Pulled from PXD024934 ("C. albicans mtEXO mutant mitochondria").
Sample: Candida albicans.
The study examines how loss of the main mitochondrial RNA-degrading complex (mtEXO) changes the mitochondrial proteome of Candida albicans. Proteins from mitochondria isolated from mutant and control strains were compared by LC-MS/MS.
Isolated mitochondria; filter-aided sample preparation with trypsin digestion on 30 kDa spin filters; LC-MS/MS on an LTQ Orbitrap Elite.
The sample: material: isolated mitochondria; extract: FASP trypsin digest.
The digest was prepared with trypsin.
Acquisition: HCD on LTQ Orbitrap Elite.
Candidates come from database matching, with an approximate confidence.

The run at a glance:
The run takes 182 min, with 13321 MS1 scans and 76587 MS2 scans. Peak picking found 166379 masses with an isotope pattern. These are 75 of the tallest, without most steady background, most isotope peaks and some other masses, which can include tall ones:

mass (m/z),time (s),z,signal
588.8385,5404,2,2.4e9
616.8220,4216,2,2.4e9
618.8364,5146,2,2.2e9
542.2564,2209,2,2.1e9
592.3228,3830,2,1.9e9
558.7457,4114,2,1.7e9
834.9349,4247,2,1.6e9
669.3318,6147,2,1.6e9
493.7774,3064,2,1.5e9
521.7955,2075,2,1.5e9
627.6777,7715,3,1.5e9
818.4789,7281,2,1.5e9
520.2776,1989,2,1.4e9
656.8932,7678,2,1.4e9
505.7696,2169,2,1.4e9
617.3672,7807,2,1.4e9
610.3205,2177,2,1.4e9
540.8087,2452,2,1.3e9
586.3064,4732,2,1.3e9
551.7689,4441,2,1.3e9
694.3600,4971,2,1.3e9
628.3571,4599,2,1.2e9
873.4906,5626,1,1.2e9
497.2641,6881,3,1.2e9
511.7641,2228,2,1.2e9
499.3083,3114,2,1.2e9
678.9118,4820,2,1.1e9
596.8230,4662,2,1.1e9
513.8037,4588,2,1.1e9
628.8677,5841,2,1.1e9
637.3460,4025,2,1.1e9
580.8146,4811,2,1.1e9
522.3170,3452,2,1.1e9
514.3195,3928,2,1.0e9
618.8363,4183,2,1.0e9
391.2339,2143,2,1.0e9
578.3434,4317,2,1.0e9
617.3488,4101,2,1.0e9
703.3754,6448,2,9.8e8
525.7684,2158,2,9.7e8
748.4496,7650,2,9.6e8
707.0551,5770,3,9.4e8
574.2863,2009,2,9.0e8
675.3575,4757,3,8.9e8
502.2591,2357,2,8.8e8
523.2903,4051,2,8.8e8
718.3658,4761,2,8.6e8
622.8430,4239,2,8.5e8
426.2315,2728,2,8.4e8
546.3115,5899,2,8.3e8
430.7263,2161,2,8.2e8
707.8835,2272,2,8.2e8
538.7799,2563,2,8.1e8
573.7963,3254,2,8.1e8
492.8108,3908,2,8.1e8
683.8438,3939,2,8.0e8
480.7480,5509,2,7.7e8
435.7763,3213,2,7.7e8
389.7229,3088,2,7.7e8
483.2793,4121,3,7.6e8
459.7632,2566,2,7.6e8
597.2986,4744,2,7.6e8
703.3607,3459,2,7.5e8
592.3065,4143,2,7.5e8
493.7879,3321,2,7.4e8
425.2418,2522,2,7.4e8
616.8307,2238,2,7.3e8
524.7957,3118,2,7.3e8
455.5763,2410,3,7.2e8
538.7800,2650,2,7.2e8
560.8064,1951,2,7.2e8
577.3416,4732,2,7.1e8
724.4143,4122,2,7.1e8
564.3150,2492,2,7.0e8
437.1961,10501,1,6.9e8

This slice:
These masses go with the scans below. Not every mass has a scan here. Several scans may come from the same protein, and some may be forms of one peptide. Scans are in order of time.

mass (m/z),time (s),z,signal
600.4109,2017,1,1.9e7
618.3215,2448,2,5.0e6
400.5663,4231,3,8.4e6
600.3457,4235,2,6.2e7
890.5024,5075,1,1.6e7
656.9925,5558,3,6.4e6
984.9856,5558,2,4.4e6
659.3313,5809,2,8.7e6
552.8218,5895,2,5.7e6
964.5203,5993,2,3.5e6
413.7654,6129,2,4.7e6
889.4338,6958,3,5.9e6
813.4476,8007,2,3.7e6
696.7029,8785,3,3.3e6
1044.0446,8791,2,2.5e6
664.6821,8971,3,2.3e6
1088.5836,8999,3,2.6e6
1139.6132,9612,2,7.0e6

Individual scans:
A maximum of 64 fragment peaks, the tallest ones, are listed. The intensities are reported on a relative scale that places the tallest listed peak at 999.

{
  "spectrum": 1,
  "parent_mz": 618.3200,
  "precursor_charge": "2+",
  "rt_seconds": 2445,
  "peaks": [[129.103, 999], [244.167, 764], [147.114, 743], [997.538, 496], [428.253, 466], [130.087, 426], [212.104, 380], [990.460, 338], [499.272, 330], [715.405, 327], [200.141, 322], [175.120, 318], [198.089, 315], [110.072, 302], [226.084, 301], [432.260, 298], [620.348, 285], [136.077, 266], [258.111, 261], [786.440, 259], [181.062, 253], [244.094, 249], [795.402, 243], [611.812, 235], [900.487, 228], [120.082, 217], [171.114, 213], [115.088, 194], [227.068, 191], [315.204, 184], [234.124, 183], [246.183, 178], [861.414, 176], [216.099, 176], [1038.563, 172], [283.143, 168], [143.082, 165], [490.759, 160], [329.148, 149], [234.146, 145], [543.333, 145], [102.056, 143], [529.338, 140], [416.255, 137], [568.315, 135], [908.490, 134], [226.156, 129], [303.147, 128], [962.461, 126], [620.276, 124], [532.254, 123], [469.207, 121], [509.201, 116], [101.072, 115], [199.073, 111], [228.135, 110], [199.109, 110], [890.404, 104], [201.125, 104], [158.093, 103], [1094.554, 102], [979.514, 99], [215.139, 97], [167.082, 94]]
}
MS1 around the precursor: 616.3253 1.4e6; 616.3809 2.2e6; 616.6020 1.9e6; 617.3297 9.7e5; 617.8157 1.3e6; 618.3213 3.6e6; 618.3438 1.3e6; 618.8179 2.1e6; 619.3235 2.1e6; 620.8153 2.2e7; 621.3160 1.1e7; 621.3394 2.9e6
Peptide call: YRPDSLEEVK
Chance of being right: 0.90
Interpreted peaks:
102.056	immonium E
129.103	y1-H2O
130.087	y1-NH3
136.077	immonium Y
147.114	y1
246.183	y2
303.147	b2-NH3
532.254	b4
861.414	b7
962.461	a8
990.460	b8

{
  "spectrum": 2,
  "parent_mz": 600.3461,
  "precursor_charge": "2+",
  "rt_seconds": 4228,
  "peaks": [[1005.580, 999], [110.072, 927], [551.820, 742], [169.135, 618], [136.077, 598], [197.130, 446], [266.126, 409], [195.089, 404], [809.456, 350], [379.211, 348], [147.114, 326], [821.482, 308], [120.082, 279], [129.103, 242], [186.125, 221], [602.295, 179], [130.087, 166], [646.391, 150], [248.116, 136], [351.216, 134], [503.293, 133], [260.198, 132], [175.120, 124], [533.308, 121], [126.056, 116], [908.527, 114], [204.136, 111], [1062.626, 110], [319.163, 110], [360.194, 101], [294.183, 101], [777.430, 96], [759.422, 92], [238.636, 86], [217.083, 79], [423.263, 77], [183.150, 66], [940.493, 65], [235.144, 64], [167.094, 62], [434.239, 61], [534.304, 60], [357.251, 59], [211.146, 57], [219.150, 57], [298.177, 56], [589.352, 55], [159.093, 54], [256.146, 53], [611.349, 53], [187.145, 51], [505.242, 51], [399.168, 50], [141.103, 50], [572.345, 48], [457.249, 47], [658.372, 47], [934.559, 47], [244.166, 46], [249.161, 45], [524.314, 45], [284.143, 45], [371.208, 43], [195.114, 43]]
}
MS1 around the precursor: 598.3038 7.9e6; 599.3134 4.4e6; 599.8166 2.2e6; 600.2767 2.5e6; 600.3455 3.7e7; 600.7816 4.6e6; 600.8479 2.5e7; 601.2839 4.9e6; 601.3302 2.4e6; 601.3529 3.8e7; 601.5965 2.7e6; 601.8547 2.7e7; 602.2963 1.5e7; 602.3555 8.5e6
Peptide call: HGAIPLSTYLK
Chance of being right: 0.99
Interpreted peaks:
110.072	immonium H
129.103	y1-H2O
130.087	y1-NH3
136.077	immonium Y
147.114	y1
167.094	a2
183.150	internal IP-CO
195.089	b2
211.146	internal IP
238.636	b5^2+
248.116	b3-H2O
260.198	y2
266.126	b3
298.177	internal PLS
351.216	a4
379.211	b4
423.263	y3
524.314	y4
589.352	b6
611.349	y5
658.372	b7-H2O
759.422	b8-H2O
777.430	b8
821.482	y7
934.559	y8
940.493	b9
1062.626	y10

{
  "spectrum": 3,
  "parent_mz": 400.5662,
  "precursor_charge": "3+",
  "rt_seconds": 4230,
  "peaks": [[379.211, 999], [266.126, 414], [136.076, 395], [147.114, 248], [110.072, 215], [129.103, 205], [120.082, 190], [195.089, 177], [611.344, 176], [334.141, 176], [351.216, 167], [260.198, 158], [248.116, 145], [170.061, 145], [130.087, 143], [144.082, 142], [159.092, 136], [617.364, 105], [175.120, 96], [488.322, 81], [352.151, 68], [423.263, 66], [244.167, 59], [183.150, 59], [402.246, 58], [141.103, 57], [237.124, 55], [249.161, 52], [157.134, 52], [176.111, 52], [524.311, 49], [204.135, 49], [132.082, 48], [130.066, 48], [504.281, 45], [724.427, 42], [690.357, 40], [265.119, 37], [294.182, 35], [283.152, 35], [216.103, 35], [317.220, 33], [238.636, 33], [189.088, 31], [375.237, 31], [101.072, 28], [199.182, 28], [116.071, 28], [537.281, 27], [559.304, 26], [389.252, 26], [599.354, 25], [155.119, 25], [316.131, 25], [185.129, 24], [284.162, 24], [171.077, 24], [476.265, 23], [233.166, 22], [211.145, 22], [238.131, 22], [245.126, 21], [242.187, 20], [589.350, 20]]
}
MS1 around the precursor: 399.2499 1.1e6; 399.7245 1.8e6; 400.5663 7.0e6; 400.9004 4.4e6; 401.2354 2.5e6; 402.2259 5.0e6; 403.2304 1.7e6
The same neutral mass as scan 2, in a different charge state and at about the same time. Recurring here: that scan's b4, b5^2+, b6, y1, y2, y3, y4 and y5.
Peptide call: HGAIPLSTYLK
Chance of being right: 0.99
Interpreted peaks:
110.072	immonium H
129.103	y1-H2O
130.087	y1-NH3
136.076	immonium Y
147.114	y1
157.134	internal AI-CO
171.077	internal ST-H2O
183.150	internal IP-CO
185.129	internal AI
189.088	internal ST
195.089	b2
211.145	internal IP
237.124	internal TY-CO
238.131	a3
238.636	b5^2+
242.187	y2-H2O
248.116	b3-H2O
260.198	y2
265.119	internal TY
266.126	b3
334.141	internal STY-H2O
351.216	a4
352.151	internal STY
379.211	b4
423.263	y3
476.265	b5
524.311	y4
589.350	b6
611.344	y5
724.427	y6

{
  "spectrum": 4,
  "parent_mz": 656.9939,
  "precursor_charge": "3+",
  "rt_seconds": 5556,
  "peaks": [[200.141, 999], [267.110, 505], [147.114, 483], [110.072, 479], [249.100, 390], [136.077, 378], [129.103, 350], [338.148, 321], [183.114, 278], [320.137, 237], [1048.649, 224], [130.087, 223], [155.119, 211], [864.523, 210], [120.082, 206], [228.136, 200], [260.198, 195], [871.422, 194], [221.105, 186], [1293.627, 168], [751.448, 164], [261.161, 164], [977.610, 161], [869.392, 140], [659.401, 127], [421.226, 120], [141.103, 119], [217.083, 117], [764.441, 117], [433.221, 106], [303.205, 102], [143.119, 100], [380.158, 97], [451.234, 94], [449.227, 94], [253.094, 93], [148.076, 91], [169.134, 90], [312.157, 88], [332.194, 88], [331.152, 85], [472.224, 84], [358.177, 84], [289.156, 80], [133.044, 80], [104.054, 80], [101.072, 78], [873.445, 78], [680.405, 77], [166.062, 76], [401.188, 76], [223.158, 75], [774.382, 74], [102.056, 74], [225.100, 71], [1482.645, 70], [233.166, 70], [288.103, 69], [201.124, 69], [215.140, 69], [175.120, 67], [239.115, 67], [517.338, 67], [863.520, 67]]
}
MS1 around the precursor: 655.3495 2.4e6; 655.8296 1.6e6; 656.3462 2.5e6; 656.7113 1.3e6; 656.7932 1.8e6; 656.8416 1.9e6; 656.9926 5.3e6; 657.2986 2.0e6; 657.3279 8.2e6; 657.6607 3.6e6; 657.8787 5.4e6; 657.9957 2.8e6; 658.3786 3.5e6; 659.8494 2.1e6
Peptide call: NLPVDHPDLVSEYDDIK
Chance of being right: 0.90
Interpreted peaks:
102.056	immonium E
110.072	immonium H
129.103	y1-H2O
130.087	y1-NH3
136.077	immonium Y
147.114	y1
200.141	a2
228.136	b2
260.198	y2
312.157	internal PVD
869.392	y7
871.422	y15^2+
1293.627	y11
Likely also present: EHALLAYTLGVK/2 at m/z 657.88, with b2 267.110, y3 303.205, b3 338.148, b4 451.234, y5 517.338, y6 680.405, y8 864.523, y9 977.610, y10 1048.649

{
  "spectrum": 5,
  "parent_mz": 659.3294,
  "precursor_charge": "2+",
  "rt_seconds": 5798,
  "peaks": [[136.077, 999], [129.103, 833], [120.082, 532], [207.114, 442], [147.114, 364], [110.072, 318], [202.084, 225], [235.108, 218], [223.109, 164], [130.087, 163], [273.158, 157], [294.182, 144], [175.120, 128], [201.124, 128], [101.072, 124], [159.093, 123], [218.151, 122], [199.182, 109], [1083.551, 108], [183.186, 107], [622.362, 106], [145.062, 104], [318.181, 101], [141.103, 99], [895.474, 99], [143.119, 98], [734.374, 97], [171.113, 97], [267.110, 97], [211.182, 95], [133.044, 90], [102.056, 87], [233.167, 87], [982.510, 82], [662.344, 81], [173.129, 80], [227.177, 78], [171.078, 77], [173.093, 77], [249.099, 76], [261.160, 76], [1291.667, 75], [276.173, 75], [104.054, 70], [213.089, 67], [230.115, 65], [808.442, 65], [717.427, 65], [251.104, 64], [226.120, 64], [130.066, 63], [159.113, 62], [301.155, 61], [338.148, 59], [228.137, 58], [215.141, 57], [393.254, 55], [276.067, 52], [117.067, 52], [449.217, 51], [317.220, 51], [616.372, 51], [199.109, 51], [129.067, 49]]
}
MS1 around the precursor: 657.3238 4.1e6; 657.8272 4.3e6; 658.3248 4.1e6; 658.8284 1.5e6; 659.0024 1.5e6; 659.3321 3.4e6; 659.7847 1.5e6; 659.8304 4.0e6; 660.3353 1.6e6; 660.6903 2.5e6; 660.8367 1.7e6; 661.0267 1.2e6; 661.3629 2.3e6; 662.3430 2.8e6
Peptide call: YATSSWTQVFK
Chance of being right: 0.99
Interpreted peaks:
101.072	immonium Q
120.082	immonium F
129.103	y1-H2O
130.087	y1-NH3
136.077	immonium Y
147.114	y1
159.093	immonium W
207.114	a2
235.108	b2
276.173	y2-H2O
294.182	y2
393.254	y3
622.362	y5
808.442	y6
895.474	y7
982.510	y8
1083.551	y9

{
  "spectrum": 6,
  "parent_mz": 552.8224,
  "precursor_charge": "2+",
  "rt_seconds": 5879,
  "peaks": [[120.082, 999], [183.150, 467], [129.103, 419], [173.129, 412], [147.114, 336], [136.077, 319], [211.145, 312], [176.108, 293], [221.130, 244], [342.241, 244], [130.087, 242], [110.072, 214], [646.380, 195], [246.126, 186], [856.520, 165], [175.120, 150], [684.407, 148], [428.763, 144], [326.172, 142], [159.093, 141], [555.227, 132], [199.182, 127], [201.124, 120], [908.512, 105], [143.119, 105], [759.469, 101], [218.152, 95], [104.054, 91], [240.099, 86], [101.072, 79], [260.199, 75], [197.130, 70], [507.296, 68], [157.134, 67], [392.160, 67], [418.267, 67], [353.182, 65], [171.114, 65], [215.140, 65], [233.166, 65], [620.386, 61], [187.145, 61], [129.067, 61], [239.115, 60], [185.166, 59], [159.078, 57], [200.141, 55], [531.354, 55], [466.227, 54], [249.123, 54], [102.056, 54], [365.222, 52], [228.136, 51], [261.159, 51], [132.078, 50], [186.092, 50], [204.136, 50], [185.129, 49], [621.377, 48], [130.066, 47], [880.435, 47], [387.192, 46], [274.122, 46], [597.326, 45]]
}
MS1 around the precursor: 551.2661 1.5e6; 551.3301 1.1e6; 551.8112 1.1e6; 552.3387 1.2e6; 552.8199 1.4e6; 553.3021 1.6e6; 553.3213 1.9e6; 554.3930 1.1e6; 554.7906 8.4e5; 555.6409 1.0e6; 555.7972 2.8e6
Peptide call: FTPIDISAIK
Chance of being right: 0.99
Interpreted peaks:
120.082	immonium F
129.103	y1-H2O
130.087	y1-NH3
147.114	y1
221.130	a2
249.123	b2
260.199	y2
326.172	internal PID
387.192	internal DISA
418.267	y4
428.763	y8^2+
531.354	y5
597.326	internal PIDISA
646.380	y6
759.469	y7
856.520	y8

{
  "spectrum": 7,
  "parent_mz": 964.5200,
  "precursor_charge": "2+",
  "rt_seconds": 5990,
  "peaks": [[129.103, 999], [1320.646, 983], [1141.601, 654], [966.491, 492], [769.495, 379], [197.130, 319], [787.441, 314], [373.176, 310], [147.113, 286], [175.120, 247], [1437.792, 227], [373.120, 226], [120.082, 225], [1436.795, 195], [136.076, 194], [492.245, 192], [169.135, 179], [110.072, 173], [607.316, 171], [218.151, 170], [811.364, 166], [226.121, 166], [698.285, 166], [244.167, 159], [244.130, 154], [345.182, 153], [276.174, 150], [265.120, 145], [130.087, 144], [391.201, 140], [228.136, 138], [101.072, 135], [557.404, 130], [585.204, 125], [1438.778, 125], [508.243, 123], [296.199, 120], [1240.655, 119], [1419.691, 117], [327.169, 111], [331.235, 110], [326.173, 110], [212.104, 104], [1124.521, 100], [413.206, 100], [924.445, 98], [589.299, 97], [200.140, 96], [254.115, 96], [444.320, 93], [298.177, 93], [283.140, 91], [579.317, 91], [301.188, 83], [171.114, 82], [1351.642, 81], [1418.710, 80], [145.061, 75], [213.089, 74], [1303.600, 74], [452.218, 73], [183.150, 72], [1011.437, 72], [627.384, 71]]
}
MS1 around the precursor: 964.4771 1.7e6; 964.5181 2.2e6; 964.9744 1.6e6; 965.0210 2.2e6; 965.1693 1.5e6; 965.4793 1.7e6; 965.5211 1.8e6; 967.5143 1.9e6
Peptide call: FKDTPVVPC[+57.0215]DPDILLAK
Chance of being right: 0.99
Interpreted peaks:
120.082	immonium F
129.103	y1-H2O
130.087	y1-NH3
147.113	y1
200.140	y2-H2O
218.151	y2
276.174	b2
296.199	internal PVV
298.177	internal TPV
326.173	internal PDI
331.235	y3
373.120	internal PC[+57.0215]D
391.201	b3
413.206	internal DTPV
444.320	y4
492.245	b4
557.404	y5
585.204	internal PC[+57.0215]DPD
589.299	b5
698.285	internal PC[+57.0215]DPDI
769.495	y7
787.441	b7
1141.601	y10
1240.655	y11
1436.795	y13
1437.792	y13 isotope

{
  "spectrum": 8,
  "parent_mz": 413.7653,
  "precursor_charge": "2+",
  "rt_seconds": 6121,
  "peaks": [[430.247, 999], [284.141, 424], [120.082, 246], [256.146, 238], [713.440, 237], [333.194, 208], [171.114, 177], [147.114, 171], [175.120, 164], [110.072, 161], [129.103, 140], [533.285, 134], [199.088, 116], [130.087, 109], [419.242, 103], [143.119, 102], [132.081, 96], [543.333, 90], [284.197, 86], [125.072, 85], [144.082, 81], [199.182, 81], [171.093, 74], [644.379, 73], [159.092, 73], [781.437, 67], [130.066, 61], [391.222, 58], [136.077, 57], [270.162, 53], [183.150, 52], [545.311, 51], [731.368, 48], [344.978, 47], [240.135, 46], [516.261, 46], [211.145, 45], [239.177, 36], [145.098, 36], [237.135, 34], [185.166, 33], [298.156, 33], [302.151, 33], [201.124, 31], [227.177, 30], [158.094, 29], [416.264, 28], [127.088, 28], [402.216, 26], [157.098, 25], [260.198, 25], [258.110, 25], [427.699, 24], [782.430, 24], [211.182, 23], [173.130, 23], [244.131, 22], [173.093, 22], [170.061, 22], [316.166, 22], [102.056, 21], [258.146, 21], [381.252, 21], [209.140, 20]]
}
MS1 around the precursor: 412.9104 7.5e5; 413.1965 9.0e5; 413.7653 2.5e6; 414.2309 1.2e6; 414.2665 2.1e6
Peptide call: IGLIPWK
Chance of being right: 0.99
Interpreted peaks:
129.103	y1-H2O
130.087	y1-NH3
143.119	a2
147.114	y1
159.092	immonium W
171.114	b2
284.197	b3
316.166	y2-NH3
333.194	y2
381.252	internal GLIP
430.247	y3
543.333	y4
713.440	y6

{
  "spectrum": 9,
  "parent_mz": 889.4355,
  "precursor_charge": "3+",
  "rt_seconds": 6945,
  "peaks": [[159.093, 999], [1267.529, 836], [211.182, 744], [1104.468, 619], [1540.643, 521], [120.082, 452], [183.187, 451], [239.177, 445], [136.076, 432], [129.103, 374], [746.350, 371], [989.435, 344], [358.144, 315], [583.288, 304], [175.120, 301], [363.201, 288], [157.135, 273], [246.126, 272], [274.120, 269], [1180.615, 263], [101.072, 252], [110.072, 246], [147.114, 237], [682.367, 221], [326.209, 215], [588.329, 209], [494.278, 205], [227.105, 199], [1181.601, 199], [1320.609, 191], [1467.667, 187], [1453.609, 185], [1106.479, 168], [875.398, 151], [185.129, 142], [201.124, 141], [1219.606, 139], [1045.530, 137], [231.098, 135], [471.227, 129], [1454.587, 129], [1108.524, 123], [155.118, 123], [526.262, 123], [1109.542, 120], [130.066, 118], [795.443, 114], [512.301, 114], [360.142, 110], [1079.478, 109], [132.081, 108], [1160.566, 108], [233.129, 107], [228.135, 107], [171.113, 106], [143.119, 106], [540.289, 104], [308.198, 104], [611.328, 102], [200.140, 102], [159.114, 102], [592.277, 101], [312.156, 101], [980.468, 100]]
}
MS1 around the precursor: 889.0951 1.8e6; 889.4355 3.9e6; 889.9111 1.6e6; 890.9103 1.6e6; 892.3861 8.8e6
Peptide call: unassigned

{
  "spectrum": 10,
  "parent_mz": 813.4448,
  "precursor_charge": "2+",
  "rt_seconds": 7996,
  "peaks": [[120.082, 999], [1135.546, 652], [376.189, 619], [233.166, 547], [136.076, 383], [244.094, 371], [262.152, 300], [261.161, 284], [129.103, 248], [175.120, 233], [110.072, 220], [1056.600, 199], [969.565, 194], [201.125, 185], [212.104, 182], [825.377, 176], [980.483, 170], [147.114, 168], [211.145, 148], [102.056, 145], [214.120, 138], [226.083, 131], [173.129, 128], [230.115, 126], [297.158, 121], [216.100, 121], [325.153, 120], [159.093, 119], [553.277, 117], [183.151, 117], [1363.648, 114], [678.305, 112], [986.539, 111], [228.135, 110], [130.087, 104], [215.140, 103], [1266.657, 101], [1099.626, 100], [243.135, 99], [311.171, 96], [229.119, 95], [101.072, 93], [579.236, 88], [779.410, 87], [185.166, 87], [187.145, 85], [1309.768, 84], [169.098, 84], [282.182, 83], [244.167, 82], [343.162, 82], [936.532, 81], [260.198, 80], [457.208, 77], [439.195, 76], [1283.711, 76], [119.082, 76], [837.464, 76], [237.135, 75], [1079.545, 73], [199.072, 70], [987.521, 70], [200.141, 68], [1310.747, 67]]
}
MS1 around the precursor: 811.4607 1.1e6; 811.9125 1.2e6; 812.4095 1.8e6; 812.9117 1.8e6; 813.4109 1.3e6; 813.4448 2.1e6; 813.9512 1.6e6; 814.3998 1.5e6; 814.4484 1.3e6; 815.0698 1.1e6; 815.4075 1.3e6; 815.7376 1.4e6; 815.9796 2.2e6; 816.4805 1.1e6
Peptide call: ENVNISPEAIDALLK
Chance of being right: 0.99
Interpreted peaks:
102.056	a1
129.103	y1-H2O
130.087	y1-NH3
147.114	y1
216.100	a2
226.083	b2-H2O
244.094	b2
260.198	y2
325.153	b3-H2O
343.162	b3
439.195	b4-H2O
457.208	b4
969.565	y9
1056.600	y10
Likely also present: FIDLPNVFVSDDSR/2 at m/z 812.41, with y1 175.120, b2 261.161, y2 262.152, b3 376.189, y5 579.236, y6 678.305, y7 825.377, y10 1135.546, y12 1363.648

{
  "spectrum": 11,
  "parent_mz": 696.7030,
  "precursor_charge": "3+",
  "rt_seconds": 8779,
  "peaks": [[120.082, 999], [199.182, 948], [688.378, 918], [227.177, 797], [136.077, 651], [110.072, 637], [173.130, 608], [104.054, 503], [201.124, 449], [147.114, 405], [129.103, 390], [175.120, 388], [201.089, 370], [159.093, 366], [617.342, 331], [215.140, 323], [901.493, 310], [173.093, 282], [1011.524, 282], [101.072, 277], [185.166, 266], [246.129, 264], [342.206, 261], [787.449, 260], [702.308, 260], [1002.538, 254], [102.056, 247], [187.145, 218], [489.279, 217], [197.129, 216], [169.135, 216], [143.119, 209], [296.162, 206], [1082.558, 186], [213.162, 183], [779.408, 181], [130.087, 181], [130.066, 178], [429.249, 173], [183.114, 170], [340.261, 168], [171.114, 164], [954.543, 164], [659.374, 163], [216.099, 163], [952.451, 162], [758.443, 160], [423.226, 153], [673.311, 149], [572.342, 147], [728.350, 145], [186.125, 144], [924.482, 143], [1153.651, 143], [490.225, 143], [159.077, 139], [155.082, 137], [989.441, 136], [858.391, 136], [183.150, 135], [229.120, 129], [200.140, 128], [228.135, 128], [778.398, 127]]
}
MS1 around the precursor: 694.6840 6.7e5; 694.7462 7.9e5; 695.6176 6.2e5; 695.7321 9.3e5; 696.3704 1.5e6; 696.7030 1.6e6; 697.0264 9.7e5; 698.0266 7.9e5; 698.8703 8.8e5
Peptide call: LIILDEADAMTNVAQNSLR via the M+1 peak
Chance of being right: 0.99
Interpreted peaks:
101.072	immonium Q
102.056	immonium E
104.054	immonium M
175.120	y1
199.182	a2
227.177	b2
340.261	b3
342.206	internal ILD
489.279	y4
617.342	y5
688.378	y6
787.449	y7
901.493	y8
1002.538	y9

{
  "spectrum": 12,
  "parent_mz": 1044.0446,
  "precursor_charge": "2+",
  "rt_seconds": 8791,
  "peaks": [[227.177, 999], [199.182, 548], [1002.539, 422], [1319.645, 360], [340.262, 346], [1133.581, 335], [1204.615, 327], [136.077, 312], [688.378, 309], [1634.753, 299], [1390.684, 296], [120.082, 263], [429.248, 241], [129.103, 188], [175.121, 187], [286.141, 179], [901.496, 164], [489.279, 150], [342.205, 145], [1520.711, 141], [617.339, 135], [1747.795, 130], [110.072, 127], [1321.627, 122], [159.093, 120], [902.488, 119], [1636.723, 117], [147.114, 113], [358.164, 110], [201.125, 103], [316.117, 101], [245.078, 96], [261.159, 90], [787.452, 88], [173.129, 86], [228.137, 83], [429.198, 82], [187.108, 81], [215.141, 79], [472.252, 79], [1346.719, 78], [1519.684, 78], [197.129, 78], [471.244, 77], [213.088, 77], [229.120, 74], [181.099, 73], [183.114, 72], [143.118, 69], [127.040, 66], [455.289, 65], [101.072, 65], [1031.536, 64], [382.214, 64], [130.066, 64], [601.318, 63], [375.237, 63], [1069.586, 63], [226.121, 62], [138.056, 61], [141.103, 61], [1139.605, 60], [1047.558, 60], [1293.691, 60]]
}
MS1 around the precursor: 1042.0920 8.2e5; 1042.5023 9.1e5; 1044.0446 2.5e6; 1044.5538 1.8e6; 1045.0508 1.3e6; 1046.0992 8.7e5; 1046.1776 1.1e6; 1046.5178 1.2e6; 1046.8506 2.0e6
Peptide call: LIILDEADAMTNVAQNSLR
Chance of being right: 0.99
Interpreted peaks:
101.072	immonium Q
173.129	internal SL-CO
175.121	y1
183.114	internal SL-H2O
199.182	a2
201.125	internal SL
227.177	b2
229.120	internal LD
245.078	internal DE
316.117	internal DEA
340.262	b3
342.205	internal ILD
358.164	internal LDE
375.237	y3
429.198	internal LDEA
455.289	internal IILD
471.244	internal ILDE
472.252	y4-NH3
489.279	y4
617.339	y5
688.378	y6
787.452	y7
901.496	y8
1002.539	y9
1133.581	y10
1204.615	y11
1319.645	y12
1390.684	y13
1634.753	y15

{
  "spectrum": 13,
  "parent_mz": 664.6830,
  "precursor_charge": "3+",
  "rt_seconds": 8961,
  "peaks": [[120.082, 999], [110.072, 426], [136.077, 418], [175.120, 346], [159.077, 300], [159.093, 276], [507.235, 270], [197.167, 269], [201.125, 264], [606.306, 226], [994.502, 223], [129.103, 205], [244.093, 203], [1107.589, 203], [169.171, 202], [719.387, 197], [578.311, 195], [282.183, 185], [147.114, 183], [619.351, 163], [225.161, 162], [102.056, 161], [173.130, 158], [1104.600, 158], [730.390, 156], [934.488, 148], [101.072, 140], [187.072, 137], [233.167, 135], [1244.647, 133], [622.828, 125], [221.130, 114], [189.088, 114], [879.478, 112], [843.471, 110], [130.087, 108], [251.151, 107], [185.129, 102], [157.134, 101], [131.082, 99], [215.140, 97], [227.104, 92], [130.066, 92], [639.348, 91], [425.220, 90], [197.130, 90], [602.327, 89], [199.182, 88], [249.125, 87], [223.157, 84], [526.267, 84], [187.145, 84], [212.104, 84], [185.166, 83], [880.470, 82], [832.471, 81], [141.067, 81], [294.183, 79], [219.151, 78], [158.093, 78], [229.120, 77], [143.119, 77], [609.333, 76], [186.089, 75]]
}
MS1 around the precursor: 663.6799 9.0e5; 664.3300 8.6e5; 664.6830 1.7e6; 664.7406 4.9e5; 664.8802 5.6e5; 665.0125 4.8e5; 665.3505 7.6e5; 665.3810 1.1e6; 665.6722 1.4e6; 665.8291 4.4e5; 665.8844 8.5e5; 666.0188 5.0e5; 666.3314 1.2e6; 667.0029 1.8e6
Peptide call: TGTFDLIHIDTSIANAFR
Chance of being right: 0.90
Interpreted peaks:
110.072	immonium H
120.082	immonium F
131.082	a2
141.067	b2-H2O
158.093	y1-NH3
159.077	b2
175.120	y1
578.311	y5
622.828	y11^2+
879.478	y8
994.502	y9
1107.589	y10
1244.647	y11

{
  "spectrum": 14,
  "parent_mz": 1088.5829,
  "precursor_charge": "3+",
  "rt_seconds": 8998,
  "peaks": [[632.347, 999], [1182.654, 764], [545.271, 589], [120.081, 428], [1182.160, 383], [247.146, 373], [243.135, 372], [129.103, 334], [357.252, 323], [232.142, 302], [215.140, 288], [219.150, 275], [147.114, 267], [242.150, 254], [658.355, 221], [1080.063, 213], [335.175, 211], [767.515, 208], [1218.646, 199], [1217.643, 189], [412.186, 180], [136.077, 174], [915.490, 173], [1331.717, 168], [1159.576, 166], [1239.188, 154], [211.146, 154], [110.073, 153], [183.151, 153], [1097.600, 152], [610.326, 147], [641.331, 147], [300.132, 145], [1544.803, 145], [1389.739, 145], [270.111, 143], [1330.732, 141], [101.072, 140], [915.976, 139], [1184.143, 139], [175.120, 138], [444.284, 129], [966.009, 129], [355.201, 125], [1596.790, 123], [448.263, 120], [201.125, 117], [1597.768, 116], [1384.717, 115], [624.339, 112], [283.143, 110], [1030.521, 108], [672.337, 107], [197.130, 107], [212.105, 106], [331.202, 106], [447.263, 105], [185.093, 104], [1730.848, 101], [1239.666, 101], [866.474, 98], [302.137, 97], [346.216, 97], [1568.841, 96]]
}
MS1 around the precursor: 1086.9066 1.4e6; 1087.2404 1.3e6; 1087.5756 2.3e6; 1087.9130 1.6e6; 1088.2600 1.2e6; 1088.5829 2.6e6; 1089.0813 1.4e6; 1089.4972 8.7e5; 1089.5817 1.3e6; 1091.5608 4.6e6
Peptide call: unassigned

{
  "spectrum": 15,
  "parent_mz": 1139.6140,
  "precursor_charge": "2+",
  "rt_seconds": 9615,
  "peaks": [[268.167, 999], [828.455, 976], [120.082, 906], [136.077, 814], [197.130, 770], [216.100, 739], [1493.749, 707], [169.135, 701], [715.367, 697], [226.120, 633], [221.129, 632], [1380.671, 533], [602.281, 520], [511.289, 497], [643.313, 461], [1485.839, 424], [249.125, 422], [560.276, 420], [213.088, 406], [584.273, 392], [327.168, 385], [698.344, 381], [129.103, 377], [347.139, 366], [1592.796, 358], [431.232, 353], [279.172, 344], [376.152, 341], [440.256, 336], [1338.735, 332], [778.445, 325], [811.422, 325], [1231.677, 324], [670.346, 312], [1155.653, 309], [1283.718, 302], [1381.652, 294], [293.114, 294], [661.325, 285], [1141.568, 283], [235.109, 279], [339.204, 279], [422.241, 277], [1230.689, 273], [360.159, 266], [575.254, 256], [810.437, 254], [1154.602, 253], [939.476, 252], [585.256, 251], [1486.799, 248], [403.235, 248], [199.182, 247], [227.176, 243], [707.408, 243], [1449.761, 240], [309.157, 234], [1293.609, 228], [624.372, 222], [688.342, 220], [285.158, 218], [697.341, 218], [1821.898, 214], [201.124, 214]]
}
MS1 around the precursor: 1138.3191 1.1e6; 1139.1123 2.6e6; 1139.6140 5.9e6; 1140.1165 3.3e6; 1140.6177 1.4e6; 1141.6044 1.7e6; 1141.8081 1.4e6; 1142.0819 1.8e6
Peptide call: IISTEGNIPQTLAPVAYETFI via the M+1 peak
Chance of being right: 0.90
Interpreted peaks:
120.082	immonium F
136.077	immonium Y
199.182	a2
227.176	b2
268.167	internal APV
279.172	y2
285.158	internal GNI
309.157	internal PQT-H2O
327.168	internal PQT
339.204	internal IPQ
431.232	internal PVAY
440.256	internal IPQT
511.289	internal PQTLA
560.276	internal PVAYE
661.325	internal PVAYET
697.341	b7-H2O
698.344	b7-NH3
715.367	b7
810.437	b8-H2O
811.422	b8-NH3
828.455	b8
939.476	y8
1154.602	b11
1338.735	b13
1449.761	y13

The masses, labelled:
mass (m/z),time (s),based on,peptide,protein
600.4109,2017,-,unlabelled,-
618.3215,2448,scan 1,YRPDSLEEVK,RFC3
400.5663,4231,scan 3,HGAIPLSTYLK,RPL21A
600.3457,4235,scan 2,HGAIPLSTYLK,RPL21A
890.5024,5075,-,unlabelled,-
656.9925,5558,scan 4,NLPVDHPDLVSEYDDIK,HGT12
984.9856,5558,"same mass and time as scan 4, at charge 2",NLPVDHPDLVSEYDDIK,HGT12
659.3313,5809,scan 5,YATSSWTQVFK,HGT12
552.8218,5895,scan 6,FTPIDISAIK,RFC3
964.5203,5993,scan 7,FKDTPVVPC[+57.0215]DPDILLAK,RPC40
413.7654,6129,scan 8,IGLIPWK,RPC40
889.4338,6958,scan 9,unlabelled,-
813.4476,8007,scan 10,ENVNISPEAIDALLK,RFC3
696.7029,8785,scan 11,LIILDEADAMTNVAQNSLR via the M+1 peak,RFC3
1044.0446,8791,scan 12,LIILDEADAMTNVAQNSLR,RFC3
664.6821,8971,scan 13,TGTFDLIHIDTSIANAFR,RPC40
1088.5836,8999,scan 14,unlabelled,-
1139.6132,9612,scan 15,IISTEGNIPQTLAPVAYETFI via the M+1 peak,RPL21A

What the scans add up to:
- Scans 1, 6, 10, 11 and 12: 4 peptides of Replication factor C subunit 3 (RFC3, A0A1D8PNV1). These scans cover residues 15-24, 119-137, 172-181 and 191-205 of its 347 residues.
- Scans 2, 3 and 15: 2 peptides of Large ribosomal subunit protein eL21 (RPL21A, A0A1D8PGY0). These scans cover residues 22-32 and 140-160 of its 160 residues.
- Scans 4 and 5: 2 peptides of Hgt12p (HGT12, A0A1D8PQJ5). These scans cover residues 238-254 and 263-273 of its 526 residues.
- Scans 7, 8 and 13: 3 peptides of DNA-directed RNA polymerases I and III subunit RPAC1 (RPC40, A0A1D8PHD8). These scans cover residues 53-70, 103-109 and 181-197 of its 336 residues.